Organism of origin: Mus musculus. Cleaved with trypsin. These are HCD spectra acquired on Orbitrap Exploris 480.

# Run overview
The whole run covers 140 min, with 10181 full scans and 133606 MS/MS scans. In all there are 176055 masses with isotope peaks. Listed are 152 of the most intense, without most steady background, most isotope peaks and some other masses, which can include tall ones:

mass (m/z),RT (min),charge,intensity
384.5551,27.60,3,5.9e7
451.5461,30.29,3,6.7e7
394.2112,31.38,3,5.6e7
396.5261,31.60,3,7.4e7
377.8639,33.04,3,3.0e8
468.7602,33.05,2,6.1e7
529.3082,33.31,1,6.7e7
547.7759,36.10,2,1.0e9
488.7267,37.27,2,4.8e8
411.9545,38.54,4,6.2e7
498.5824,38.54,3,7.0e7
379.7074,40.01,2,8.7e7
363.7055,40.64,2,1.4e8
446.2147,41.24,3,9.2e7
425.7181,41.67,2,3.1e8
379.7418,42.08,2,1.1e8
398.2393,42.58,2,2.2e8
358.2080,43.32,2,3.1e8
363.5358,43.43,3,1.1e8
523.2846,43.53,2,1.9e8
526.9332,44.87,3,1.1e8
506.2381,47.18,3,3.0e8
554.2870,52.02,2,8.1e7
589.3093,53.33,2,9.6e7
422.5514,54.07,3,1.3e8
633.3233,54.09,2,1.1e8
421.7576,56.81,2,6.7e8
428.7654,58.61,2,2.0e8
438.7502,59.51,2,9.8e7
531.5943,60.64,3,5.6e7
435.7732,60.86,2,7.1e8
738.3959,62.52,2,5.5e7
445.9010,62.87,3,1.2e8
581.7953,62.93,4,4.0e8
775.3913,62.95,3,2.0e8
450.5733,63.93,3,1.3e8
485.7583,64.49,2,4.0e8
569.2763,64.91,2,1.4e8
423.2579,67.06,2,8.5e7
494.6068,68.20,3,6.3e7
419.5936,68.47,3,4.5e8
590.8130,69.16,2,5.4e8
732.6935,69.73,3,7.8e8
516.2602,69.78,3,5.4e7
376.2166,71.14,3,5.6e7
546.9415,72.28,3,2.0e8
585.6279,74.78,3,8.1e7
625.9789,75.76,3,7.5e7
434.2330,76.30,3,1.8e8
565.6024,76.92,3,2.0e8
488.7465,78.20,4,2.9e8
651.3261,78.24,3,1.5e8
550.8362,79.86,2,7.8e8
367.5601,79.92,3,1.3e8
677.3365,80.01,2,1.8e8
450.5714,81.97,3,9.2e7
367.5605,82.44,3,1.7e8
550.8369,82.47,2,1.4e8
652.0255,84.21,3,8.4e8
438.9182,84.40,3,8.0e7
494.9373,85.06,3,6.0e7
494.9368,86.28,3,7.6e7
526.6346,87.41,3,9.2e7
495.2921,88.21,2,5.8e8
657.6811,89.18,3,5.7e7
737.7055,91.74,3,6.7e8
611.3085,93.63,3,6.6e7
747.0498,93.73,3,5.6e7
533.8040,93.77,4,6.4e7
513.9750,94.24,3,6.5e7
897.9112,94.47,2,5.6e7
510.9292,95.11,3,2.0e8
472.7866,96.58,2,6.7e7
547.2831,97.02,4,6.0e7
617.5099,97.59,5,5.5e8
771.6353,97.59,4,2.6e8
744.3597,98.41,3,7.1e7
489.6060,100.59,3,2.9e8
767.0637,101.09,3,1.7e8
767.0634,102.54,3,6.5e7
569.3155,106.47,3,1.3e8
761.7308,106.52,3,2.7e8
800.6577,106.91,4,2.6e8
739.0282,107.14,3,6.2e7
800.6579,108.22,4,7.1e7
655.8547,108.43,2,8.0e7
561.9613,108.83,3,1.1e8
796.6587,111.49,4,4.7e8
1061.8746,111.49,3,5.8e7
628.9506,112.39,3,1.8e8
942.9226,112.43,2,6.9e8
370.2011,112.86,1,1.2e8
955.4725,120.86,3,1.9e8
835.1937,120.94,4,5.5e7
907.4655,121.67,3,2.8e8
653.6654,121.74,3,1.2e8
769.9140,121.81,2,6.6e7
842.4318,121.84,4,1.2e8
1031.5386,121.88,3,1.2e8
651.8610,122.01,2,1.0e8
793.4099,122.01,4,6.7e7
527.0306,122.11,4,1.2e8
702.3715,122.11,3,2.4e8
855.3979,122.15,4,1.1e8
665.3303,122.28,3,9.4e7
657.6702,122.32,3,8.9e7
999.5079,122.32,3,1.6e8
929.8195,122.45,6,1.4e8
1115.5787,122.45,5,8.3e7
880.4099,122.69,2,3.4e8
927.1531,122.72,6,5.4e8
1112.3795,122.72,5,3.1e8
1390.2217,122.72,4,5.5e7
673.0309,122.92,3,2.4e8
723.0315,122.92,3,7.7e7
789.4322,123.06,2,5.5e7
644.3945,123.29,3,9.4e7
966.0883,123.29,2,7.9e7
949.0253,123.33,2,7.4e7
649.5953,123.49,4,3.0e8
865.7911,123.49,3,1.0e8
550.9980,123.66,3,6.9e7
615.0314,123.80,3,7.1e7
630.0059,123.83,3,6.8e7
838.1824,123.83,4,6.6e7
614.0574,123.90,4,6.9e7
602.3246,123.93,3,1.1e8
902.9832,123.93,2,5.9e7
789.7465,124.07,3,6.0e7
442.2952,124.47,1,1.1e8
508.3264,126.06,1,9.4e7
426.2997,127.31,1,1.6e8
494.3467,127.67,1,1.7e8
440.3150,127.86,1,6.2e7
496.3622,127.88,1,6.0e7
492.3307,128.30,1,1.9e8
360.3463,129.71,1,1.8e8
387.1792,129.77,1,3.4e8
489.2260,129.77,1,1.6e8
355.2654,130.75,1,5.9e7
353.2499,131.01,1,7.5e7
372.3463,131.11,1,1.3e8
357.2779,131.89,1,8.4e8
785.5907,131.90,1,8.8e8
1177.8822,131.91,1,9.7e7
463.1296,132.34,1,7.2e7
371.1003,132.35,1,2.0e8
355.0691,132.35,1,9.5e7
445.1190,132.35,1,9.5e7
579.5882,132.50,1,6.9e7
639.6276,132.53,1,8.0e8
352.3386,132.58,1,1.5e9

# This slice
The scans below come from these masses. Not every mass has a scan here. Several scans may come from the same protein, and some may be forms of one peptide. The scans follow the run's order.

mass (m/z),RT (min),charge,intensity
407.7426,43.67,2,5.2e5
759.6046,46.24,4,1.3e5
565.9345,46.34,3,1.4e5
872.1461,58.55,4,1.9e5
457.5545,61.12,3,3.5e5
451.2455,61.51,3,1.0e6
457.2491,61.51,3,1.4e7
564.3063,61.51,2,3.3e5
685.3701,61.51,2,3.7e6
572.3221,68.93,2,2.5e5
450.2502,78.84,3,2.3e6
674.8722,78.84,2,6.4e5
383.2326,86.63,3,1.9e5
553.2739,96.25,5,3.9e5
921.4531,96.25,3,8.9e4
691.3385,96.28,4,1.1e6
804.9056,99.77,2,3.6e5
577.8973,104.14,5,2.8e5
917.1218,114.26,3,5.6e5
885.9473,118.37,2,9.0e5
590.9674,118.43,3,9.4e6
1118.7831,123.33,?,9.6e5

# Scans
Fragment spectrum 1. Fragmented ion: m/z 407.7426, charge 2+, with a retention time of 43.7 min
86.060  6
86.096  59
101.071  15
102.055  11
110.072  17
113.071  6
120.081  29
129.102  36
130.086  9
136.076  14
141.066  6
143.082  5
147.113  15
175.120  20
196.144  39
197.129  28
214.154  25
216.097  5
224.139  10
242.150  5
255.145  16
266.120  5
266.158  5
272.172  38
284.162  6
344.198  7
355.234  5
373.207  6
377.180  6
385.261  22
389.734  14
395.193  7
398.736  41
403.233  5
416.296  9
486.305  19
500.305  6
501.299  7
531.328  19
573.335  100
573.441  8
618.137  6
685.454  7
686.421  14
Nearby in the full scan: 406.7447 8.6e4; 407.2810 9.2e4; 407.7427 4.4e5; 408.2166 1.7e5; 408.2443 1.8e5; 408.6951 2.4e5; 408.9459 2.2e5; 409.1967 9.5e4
Interpreted peaks: 86.096 immonium L/I, 101.071 a1, 175.120 y1, 214.154 a2, 224.139 b2-H2O, 242.150 b2, 255.145 y2-NH3, 272.172 y2, 385.261 y3, 398.736 precursor-H2O 2+, 486.305 y4, 573.335 y5, 686.421 y6
Call: QLSTLPR
ID confidence: secure

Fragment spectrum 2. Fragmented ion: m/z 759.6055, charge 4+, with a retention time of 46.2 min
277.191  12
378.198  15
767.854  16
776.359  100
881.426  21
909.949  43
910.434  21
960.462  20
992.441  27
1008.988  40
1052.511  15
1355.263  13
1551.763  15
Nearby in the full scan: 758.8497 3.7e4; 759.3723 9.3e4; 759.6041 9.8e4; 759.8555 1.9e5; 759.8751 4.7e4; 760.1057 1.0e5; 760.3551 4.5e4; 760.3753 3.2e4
Interpreted peaks: 776.359 y14 2+, 881.426 y16 2+, 960.462 y18 2+, 1008.988 y19 2+, 1052.511 y20 2+
Call: SNTASSPDATSPTGPLPSDQHQEDSGKAPR
ID confidence: uncertain

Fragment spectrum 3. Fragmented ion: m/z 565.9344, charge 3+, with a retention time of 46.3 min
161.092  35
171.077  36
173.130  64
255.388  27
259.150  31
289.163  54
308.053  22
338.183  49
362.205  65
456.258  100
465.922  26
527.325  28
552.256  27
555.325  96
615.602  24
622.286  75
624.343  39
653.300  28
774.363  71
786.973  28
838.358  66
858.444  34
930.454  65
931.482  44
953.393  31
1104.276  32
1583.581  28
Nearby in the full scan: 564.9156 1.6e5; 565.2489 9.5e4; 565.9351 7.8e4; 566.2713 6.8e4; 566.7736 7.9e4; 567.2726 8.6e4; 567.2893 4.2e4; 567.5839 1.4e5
Interpreted peaks: 362.205 y4, 456.258 b4, 555.325 b5, 622.286 y6, 624.343 b6-H2O, 838.358 y8, 858.444 b8, 953.393 y9
Call: RDALVSTDSEMEAGSK
ID confidence: probable

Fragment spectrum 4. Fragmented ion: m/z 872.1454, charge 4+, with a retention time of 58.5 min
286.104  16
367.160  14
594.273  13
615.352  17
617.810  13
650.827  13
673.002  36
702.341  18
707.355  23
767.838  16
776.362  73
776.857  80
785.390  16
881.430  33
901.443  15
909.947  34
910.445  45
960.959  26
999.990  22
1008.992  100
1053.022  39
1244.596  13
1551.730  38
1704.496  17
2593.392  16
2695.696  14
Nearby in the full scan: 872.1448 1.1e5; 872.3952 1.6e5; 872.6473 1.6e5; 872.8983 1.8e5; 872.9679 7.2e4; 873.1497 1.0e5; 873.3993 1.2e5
Interpreted peaks: 286.104 b3-H2O, 615.352 y6, 617.810 y11-H2O 2+, 673.002 y19 3+, 767.838 y14-NH3 2+, 776.362 y14 2+, 776.857 y14 2+ 13C, 881.430 y16 2+, 901.443 y17-NH3 2+, 909.947 y17 2+, 910.445 y17 2+ 13C, 999.990 y19-H2O 2+, 1008.992 y19 2+, 1244.596 y24 2+, 1551.730 y14
Call: TDSFSNTASSPDATSPTGPLPSDQHQEDSGKAPR
ID confidence: uncertain

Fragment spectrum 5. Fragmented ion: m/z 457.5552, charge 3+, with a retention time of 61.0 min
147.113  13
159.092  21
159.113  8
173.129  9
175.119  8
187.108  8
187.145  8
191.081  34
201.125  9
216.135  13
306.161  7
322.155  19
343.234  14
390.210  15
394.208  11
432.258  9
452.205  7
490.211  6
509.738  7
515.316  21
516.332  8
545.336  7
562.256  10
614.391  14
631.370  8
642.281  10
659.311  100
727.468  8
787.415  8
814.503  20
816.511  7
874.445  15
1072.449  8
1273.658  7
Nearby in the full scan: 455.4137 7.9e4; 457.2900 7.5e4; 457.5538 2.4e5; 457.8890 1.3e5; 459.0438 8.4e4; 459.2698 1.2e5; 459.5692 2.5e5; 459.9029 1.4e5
Interpreted peaks: 159.092 immonium W, 175.119 y1, 216.135 internal-SK, 322.155 a2, 390.210 y3, 394.208 y7 2+, 562.256 y5, 642.281 y6-NH3, 659.311 y6, 787.415 y7, 874.445 y8
Call: YWFSKPGDQSR
ID confidence: secure

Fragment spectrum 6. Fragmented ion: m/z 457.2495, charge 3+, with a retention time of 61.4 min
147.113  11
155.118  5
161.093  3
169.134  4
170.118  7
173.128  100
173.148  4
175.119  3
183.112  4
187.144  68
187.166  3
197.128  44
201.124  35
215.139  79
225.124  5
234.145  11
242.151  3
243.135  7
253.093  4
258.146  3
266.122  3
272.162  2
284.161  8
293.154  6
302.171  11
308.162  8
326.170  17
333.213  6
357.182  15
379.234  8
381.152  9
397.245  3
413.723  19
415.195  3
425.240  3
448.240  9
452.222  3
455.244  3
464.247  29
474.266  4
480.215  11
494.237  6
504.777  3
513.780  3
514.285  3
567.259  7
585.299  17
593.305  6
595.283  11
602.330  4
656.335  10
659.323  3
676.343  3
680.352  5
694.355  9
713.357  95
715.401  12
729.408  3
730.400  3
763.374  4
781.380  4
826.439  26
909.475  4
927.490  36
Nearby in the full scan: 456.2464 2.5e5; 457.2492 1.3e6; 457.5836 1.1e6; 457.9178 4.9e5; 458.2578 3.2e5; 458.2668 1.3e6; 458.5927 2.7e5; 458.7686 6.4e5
Interpreted peaks: 147.113 y1, 173.128 internal-TV-CO, 183.112 internal-TV-H2O, 201.124 internal-TV, 215.139 a2, 225.124 b2-H2O, 234.145 y2, 242.151 internal-LGA, 243.135 b2, 253.093 internal-HD, 266.122 internal-GAH, 272.162 internal-TLG, 284.161 internal-TVT-H2O, 293.154 y5 2+, 302.171 internal-TVT, 326.170 b3-H2O, 333.213 y3, 357.182 y7 2+, 381.152 internal-GAHD, 413.723 y8 2+, 425.240 b4-H2O, 448.240 y4, 455.244 y9-H2O 2+, 464.247 y9 2+, 504.777 y10-H2O 2+, 513.780 y10 2+, 514.285 y10 2+ 13C, 585.299 y5, 656.335 y6, 713.357 y7, 826.439 y8, 909.475 y9-H2O, 927.490 y9
Call: EITVTLGAHDVSK
ID confidence: secure

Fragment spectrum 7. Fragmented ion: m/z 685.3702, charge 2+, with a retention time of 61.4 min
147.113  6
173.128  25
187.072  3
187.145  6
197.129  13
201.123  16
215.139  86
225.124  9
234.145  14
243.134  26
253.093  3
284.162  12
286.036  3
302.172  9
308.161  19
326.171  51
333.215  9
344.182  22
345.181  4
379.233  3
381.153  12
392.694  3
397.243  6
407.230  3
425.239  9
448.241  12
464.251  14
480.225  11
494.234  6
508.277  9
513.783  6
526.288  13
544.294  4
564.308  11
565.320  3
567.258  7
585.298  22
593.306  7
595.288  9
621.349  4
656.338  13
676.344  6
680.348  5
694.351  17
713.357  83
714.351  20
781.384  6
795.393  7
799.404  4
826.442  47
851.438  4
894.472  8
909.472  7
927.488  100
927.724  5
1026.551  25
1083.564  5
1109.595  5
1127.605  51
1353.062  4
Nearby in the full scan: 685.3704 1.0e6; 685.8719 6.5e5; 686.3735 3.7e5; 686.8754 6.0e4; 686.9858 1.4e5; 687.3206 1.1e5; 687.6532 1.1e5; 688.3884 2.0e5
The same neutral mass as scan 6, in a different charge state and at about the same time. The peaks in common include that scan's y4, y5, y6, y7, y8, y9, y9 2+ and y10 2+.
Interpreted peaks: 147.113 y1, 173.128 internal-TV-CO, 201.123 internal-TV, 215.139 a2, 225.124 b2-H2O, 234.145 y2, 243.134 b2, 253.093 internal-HD, 284.162 internal-TVT-H2O, 302.172 internal-TVT, 326.171 b3-H2O, 333.215 y3, 344.182 b3, 381.153 internal-GAHD, 425.239 b4-H2O, 448.241 y4, 464.251 y9 2+, 513.783 y10 2+, 526.288 b5-H2O, 544.294 b5, 564.308 y11 2+, 585.298 y5, 656.338 y6, 713.357 y7, 826.442 y8, 909.472 y9-H2O, 927.488 y9, 1026.551 y10, 1109.595 y11-H2O, 1127.605 y11
Call: EITVTLGAHDVSK
ID confidence: secure

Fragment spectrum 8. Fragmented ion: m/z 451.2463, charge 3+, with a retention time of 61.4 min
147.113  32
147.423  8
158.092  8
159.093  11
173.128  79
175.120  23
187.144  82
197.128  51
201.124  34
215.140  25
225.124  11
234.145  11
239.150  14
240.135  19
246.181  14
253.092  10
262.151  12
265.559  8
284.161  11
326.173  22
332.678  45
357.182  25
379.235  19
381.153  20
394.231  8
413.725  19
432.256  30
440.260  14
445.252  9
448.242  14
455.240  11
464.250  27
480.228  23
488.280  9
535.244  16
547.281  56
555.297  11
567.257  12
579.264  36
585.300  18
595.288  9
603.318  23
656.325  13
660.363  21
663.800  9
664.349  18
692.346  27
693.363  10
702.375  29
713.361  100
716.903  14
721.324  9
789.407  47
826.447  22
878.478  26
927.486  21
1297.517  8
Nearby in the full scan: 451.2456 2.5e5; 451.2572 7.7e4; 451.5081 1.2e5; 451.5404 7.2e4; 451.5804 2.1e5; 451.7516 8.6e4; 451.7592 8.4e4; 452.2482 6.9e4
Relative to scan 7, the neutral mass is about 18.01 Da lighter. The peaks in common include that scan's y1, y2, y4, y5, y7, y8, y9 and y9 2+. Shifted by that mass, divided by the ion's charge: that scan's b3 to 326.173, y11 2+ to 555.297.
Interpreted peaks: 147.113 y1, 215.140 a2, 225.124 b2-H2O, 234.145 y2, 284.161 internal-T[Dehydrated]VT, 326.173 b3, 357.182 y7 2+, 381.153 internal-GAHD, 413.725 y8 2+, 448.242 y4, 455.240 y9-H2O 2+, 464.250 y9 2+, 555.297 y11 2+, 585.300 y5, 603.318 b12 2+, 713.361 y7, 826.447 y8, 927.486 y9
Call: EIT[Dehydrated]VTLGAHDVSK
ID confidence: favoured
Other candidates: E[Dehydrated]ITVTLGAHDVSK [outside chance]
The fragments leave the site open.

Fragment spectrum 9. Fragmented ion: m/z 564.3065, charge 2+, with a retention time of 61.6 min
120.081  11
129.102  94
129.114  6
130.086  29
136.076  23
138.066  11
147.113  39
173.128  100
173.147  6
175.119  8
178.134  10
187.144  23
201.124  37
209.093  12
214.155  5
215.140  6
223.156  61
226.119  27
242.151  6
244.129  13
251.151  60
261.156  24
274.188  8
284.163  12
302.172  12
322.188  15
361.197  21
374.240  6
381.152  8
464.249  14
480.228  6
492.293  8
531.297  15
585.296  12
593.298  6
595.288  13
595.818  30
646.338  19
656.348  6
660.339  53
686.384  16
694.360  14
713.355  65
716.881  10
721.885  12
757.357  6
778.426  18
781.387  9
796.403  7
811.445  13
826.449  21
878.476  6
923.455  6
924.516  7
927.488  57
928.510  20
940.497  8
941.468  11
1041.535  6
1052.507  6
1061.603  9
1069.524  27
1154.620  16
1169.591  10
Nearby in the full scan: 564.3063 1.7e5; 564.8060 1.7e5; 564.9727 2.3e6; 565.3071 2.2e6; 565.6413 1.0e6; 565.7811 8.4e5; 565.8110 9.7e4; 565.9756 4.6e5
Relative to scan 7, this peptide measures about 242.13 Da lighter. The two peak together, so the shorter may have broken off the longer in the ion source. Shared peaks include that scan's y1, y5, y6, y7, y8, y9 and y9 2+. Moved by the same mass: scan 7's b5 to 302.172 (b3 here).
Interpreted peaks: 129.102 y1-H2O, 130.086 y1-NH3, 147.113 y1, 173.128 a2, 201.124 b2, 242.151 internal-LGA, 284.163 b3-H2O, 302.172 b3, 381.152 internal-GAHD, 464.249 y9 2+, 585.296 y5, 656.348 y6, 713.355 y7, 826.449 y8, 927.488 y9
Call: TVTLGAHDVSK
ID confidence: secure

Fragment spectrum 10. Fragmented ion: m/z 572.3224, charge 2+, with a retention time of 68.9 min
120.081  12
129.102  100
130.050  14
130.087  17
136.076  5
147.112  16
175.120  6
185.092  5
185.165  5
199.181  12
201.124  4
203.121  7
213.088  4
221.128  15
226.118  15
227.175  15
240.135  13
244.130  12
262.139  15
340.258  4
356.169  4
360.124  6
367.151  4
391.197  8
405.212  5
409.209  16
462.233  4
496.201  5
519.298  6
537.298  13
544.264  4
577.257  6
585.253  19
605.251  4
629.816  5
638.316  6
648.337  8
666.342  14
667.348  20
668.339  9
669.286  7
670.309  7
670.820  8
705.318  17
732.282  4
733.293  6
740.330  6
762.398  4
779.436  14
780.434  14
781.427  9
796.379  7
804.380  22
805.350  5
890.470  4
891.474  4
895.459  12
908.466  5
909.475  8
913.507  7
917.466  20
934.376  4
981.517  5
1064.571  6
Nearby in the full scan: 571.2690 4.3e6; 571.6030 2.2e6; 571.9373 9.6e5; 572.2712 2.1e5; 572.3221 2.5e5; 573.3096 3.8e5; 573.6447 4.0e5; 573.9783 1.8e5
Interpreted peaks: 175.120 y1, 199.181 a2, 227.175 b2, 340.258 b3, 391.197 y3, 462.233 y4, 577.257 y5, 705.318 y6, 804.380 y7, 917.466 y8
Call: LLLVQDASER
ID confidence: secure

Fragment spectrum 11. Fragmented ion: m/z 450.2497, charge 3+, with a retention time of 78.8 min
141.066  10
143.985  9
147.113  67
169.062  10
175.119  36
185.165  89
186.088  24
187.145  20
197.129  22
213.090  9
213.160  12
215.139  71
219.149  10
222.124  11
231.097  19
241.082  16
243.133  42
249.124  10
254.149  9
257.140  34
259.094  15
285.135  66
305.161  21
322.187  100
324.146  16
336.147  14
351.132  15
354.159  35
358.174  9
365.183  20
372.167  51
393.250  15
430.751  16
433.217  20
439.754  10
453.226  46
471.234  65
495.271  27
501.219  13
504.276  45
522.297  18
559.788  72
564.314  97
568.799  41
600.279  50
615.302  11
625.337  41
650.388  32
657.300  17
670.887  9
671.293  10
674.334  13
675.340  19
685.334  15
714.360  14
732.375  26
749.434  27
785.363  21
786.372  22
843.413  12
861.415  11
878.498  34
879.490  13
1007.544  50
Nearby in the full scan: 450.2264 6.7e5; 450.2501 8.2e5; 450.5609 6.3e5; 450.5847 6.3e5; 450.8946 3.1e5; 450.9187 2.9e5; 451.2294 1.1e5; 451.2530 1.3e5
Interpreted peaks: 147.113 y1, 185.165 a2, 197.129 y3 2+, 213.160 b2, 393.250 y3, 430.751 y7-H2O 2+, 439.754 y7 2+, 495.271 y8-H2O 2+, 501.219 internal-LEEE, 504.276 y8 2+, 522.297 y4, 559.788 y9-H2O 2+, 568.799 y9 2+, 600.279 b5, 625.337 y10 2+, 650.388 y5, 878.498 y7, 1007.544 y8
Call: VLEEEVKEFVK
ID confidence: secure
Apparently also in the isolation window: HFSVEGQLEFR [z=3] - 175.119 y1, 285.135 b2, 322.187 y2, 372.167 b3, 471.234 b4, 564.314 y4, 657.300 b6, 785.363 b7

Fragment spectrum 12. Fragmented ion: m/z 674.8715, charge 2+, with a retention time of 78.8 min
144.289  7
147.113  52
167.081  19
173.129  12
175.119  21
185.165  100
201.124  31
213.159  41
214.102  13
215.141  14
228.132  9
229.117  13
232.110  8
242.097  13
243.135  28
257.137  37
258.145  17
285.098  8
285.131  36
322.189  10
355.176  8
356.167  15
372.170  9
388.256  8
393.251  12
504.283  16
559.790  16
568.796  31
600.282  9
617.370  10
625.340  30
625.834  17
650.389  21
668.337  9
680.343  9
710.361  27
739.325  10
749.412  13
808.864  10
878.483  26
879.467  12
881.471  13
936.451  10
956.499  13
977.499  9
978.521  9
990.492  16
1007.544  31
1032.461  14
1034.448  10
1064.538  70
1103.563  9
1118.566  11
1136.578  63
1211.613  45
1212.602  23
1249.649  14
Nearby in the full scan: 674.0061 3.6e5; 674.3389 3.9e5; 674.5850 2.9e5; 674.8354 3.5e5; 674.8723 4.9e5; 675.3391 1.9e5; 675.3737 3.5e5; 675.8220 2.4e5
Same neutral mass as scan 11, at another charge and at about the same time. Shared peaks include that scan's y1, y3, y5, y7, y8, y8 2+, y9 2+ and y10 2+.
Interpreted peaks: 147.113 y1, 185.165 a2, 201.124 internal-EV-CO, 213.159 b2, 215.141 internal-LE-CO, 229.117 internal-EV, 243.135 internal-LE, 258.145 internal-KE, 393.251 y3, 504.283 y8 2+, 559.790 y9-H2O 2+, 568.796 y9 2+, 600.282 b5, 625.340 y10 2+, 650.389 y5, 878.483 y7, 956.499 b8, 1007.544 y8, 1103.563 b9, 1118.566 y9-H2O, 1136.578 y9, 1249.649 y10
Call: VLEEEVKEFVK
ID confidence: secure

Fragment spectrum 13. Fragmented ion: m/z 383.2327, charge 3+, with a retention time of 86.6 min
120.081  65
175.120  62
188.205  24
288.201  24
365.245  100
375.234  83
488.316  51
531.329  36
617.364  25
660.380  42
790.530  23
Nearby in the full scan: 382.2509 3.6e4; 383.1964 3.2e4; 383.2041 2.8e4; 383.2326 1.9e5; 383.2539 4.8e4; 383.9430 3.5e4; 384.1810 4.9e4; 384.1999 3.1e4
Interpreted peaks: 120.081 immonium F, 175.120 y1, 288.201 y2, 375.234 y3, 488.316 y4, 531.329 b5, 617.364 y5, 660.380 b6
Call: KFAALEISLR
ID confidence: secure

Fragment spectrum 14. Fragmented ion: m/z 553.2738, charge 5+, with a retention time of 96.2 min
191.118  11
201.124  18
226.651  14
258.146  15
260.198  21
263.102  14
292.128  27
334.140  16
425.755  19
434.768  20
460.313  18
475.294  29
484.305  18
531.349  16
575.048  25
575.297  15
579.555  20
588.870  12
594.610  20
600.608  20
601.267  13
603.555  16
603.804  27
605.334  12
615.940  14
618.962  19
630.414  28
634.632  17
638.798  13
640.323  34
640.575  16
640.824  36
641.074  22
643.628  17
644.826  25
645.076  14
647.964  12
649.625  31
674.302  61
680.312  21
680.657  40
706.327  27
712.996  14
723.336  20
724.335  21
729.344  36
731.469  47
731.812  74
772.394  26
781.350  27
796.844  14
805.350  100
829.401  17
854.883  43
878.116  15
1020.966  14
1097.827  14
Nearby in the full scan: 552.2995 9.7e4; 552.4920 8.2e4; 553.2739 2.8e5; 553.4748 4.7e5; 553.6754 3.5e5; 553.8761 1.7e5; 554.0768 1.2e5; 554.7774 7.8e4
Interpreted peaks: 260.198 y2, 334.140 b3, 425.755 y8-H2O 2+, 434.768 y8 2+, 460.313 y4, 475.294 y9-H2O 2+, 484.305 y9 2+, 531.349 y5, 630.414 y6, 731.469 y7, 781.350 b14-H2O 2+
Call: DAFDAGERPSFDRDTDVHTVASLLK
ID confidence: probable

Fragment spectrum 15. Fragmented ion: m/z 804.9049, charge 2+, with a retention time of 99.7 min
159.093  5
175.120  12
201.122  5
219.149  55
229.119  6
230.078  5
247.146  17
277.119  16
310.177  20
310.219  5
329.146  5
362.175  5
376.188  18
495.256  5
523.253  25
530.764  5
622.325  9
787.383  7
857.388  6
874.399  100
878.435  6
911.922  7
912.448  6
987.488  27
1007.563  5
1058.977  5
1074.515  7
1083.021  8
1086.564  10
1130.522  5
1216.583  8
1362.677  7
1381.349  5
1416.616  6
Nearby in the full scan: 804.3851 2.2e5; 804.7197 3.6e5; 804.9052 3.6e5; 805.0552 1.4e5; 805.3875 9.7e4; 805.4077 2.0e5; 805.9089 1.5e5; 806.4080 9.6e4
Interpreted peaks: 175.120 y1, 201.122 internal-EV-CO, 219.149 a2, 229.119 internal-EV, 247.146 b2, 277.119 internal-FE, 376.188 internal-VFE, 523.253 b4, 622.325 b5, 857.388 y8-NH3, 874.399 y8, 987.488 y9, 1086.564 y10, 1362.677 y12
Call: FVFEVIPASSDQNR
ID confidence: probable

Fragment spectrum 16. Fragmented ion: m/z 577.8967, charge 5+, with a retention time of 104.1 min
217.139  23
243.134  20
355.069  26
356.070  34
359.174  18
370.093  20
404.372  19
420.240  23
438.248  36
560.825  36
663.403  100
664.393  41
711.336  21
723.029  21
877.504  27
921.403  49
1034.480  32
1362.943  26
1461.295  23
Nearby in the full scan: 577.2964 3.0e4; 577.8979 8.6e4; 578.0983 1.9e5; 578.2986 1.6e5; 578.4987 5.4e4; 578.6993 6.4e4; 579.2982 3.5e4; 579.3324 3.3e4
Interpreted peaks: 243.134 b2, 359.174 internal-MLN, 420.240 y4-H2O, 438.248 y4, 560.825 y10 2+, 663.403 y6, 921.403 b7, 1034.480 b8
Call: LEERYDDLKEEMTLMLNVPKPGHK
ID confidence: probable

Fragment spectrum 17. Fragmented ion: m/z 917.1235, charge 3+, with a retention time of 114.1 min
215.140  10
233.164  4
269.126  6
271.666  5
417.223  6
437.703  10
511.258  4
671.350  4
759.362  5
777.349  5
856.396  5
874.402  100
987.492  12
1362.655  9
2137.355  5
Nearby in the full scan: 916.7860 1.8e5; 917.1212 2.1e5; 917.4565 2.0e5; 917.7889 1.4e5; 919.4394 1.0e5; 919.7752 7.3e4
Interpreted peaks: 215.140 a2, 417.223 y3, 437.703 y8 2+, 511.258 b5-H2O, 777.349 y7, 856.396 y8-H2O, 874.402 y8, 987.492 y9, 1362.655 y12
Call: EIATNPEEAGKFVFEVIPASSDQNR picked at isotope +1
ID confidence: uncertain

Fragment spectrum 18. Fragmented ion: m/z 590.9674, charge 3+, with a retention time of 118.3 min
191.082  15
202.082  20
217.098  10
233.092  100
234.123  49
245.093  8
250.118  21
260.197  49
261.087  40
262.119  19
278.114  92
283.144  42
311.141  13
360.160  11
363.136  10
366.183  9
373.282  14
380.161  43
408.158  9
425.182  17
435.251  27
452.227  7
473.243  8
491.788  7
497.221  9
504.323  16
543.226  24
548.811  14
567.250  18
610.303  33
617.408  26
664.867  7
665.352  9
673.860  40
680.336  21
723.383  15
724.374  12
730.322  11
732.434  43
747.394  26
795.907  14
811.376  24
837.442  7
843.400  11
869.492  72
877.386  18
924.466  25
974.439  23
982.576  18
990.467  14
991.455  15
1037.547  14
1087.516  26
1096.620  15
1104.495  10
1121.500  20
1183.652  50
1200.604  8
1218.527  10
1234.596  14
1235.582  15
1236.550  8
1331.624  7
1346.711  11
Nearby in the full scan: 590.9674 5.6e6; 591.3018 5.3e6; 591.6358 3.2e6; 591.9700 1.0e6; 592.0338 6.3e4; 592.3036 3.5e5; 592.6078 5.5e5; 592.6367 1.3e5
Interpreted peaks: 202.082 internal-SN, 234.123 internal-NF-CO, 250.118 a2, 260.197 y2, 261.087 b2-NH3, 262.119 internal-NF, 278.114 b2, 283.144 internal-FY-CO, 311.141 internal-FY, 360.160 internal-DIM, 373.282 y3, 408.158 b3-NH3, 425.182 b3, 435.251 y7 2+, 452.227 internal-SNLH, 473.243 internal-DIML, 491.788 y8 2+, 497.221 internal-HDIM, 504.323 y4, 548.811 y9 2+, 617.408 y5, 665.352 y11-NH3 2+, 673.860 y11 2+, 732.434 y6, 747.394 y12 2+, 795.907 y13-NH3 2+, 869.492 y7, 982.576 y8, 1096.620 y9, 1183.652 y10, 1346.711 y11
Call: YNFYSNLHDIMLLK
ID confidence: secure

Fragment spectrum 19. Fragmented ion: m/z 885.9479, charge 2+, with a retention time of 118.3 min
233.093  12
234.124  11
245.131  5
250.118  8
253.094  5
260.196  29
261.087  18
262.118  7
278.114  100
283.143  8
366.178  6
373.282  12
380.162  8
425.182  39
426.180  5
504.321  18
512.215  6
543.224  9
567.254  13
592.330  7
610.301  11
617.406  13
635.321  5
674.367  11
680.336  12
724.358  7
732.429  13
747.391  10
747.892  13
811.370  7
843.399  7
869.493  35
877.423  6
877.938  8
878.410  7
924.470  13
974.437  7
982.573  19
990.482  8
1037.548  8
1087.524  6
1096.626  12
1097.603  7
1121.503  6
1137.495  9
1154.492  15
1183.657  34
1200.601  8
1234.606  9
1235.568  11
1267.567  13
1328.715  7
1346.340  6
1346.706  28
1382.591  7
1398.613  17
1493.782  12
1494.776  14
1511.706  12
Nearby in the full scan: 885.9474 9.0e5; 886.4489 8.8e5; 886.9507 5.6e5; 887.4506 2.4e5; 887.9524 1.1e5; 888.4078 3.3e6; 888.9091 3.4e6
Same neutral mass as scan 18, at another charge and at about the same time. Shared peaks include scan 18's y5, y6, y7, y8, y9, y10, y11 and y12 2+.
Interpreted peaks: 234.124 internal-NF-CO, 245.131 internal-IM, 250.118 a2, 253.094 internal-HD, 260.196 y2, 261.087 b2-NH3, 262.118 internal-NF, 278.114 b2, 366.178 internal-LHD, 373.282 y3, 425.182 b3, 504.321 y4, 512.215 internal-NFYS, 592.330 y10 2+, 617.406 y5, 732.429 y6, 747.391 y12 2+, 747.892 y12 2+ 13C, 869.493 y7, 877.423 precursor-NH3 2+, 982.573 y8, 1096.626 y9, 1154.492 b9, 1183.657 y10, 1267.567 b10, 1328.715 y11-H2O, 1346.706 y11, 1398.613 b11, 1493.782 y12, 1494.776 y12 13C, 1511.706 b12
Call: YNFYSNLHDIMLLK
ID confidence: secure

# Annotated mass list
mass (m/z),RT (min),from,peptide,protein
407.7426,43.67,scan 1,QLSTLPR,Arhgap25 (or a close relative)
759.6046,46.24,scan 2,SNTASSPDATSPTGPLPSDQHQEDSGKAPR (uncertain),"Arhgap25, if the peptide is right"
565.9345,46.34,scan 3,RDALVSTDSEMEAGSK,Arhgap25
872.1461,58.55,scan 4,TDSFSNTASSPDATSPTGPLPSDQHQEDSGKAPR (uncertain),"Arhgap25, if the peptide is right"
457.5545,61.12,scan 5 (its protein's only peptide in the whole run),YWFSKPGDQSR,Lmf2 (rests on one peptide)
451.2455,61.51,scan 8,EIT[Dehydrated]VTLGAHDVSK (uncertain),"Mcpt4 (or a close relative), if the peptide is right"
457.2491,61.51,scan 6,EITVTLGAHDVSK,Mcpt4 (or a close relative)
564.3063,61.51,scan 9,TVTLGAHDVSK,Mcpt4 (or a close relative)
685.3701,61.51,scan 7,EITVTLGAHDVSK,Mcpt4 (or a close relative)
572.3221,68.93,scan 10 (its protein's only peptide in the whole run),LLLVQDASER,Stard3nl (rests on one peptide)
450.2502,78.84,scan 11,VLEEEVKEFVK,Arhgap25
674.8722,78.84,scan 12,VLEEEVKEFVK,Arhgap25
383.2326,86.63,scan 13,KFAALEISLR,Arhgap25
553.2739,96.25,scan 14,DAFDAGERPSFDRDTDVHTVASLLK,Arhgap25
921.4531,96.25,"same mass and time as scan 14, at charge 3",DAFDAGERPSFDRDTDVHTVASLLK,Arhgap25
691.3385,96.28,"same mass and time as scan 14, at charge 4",DAFDAGERPSFDRDTDVHTVASLLK,Arhgap25
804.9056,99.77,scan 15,FVFEVIPASSDQNR,Arhgap25
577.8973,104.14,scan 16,LEERYDDLKEEMTLMLNVPKPGHK,Myo5a
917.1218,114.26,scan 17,EIATNPEEAGKFVFEVIPASSDQNR picked at isotope +1 (uncertain),"Arhgap25, if the peptide is right"
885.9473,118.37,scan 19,YNFYSNLHDIMLLK,Mcpt4
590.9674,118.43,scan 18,YNFYSNLHDIMLLK,Mcpt4
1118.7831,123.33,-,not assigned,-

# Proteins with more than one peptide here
- Scans 1, 3, 11, 12, 13, 14 and 15: 6 peptides of Rho GTPase-activating protein 25 (Arhgap25, Q8BYW1). These scans cover residues 110-123, 213-237, 277-283, 529-544, 603-612 and 627-637 of its 648 residues. 1 of the peptides could also come from a close relative. Scans 2, 4 and 17 may belong here too.
- Scans 6, 7, 9, 18 and 19: 3 peptides of Mast cell protease 4 (Mcpt4, P21812). These scans cover residues 70-82 and 101-114 of its 246 residues. 2 of the peptides could also come from a close relative. Scan 8 may belong here too.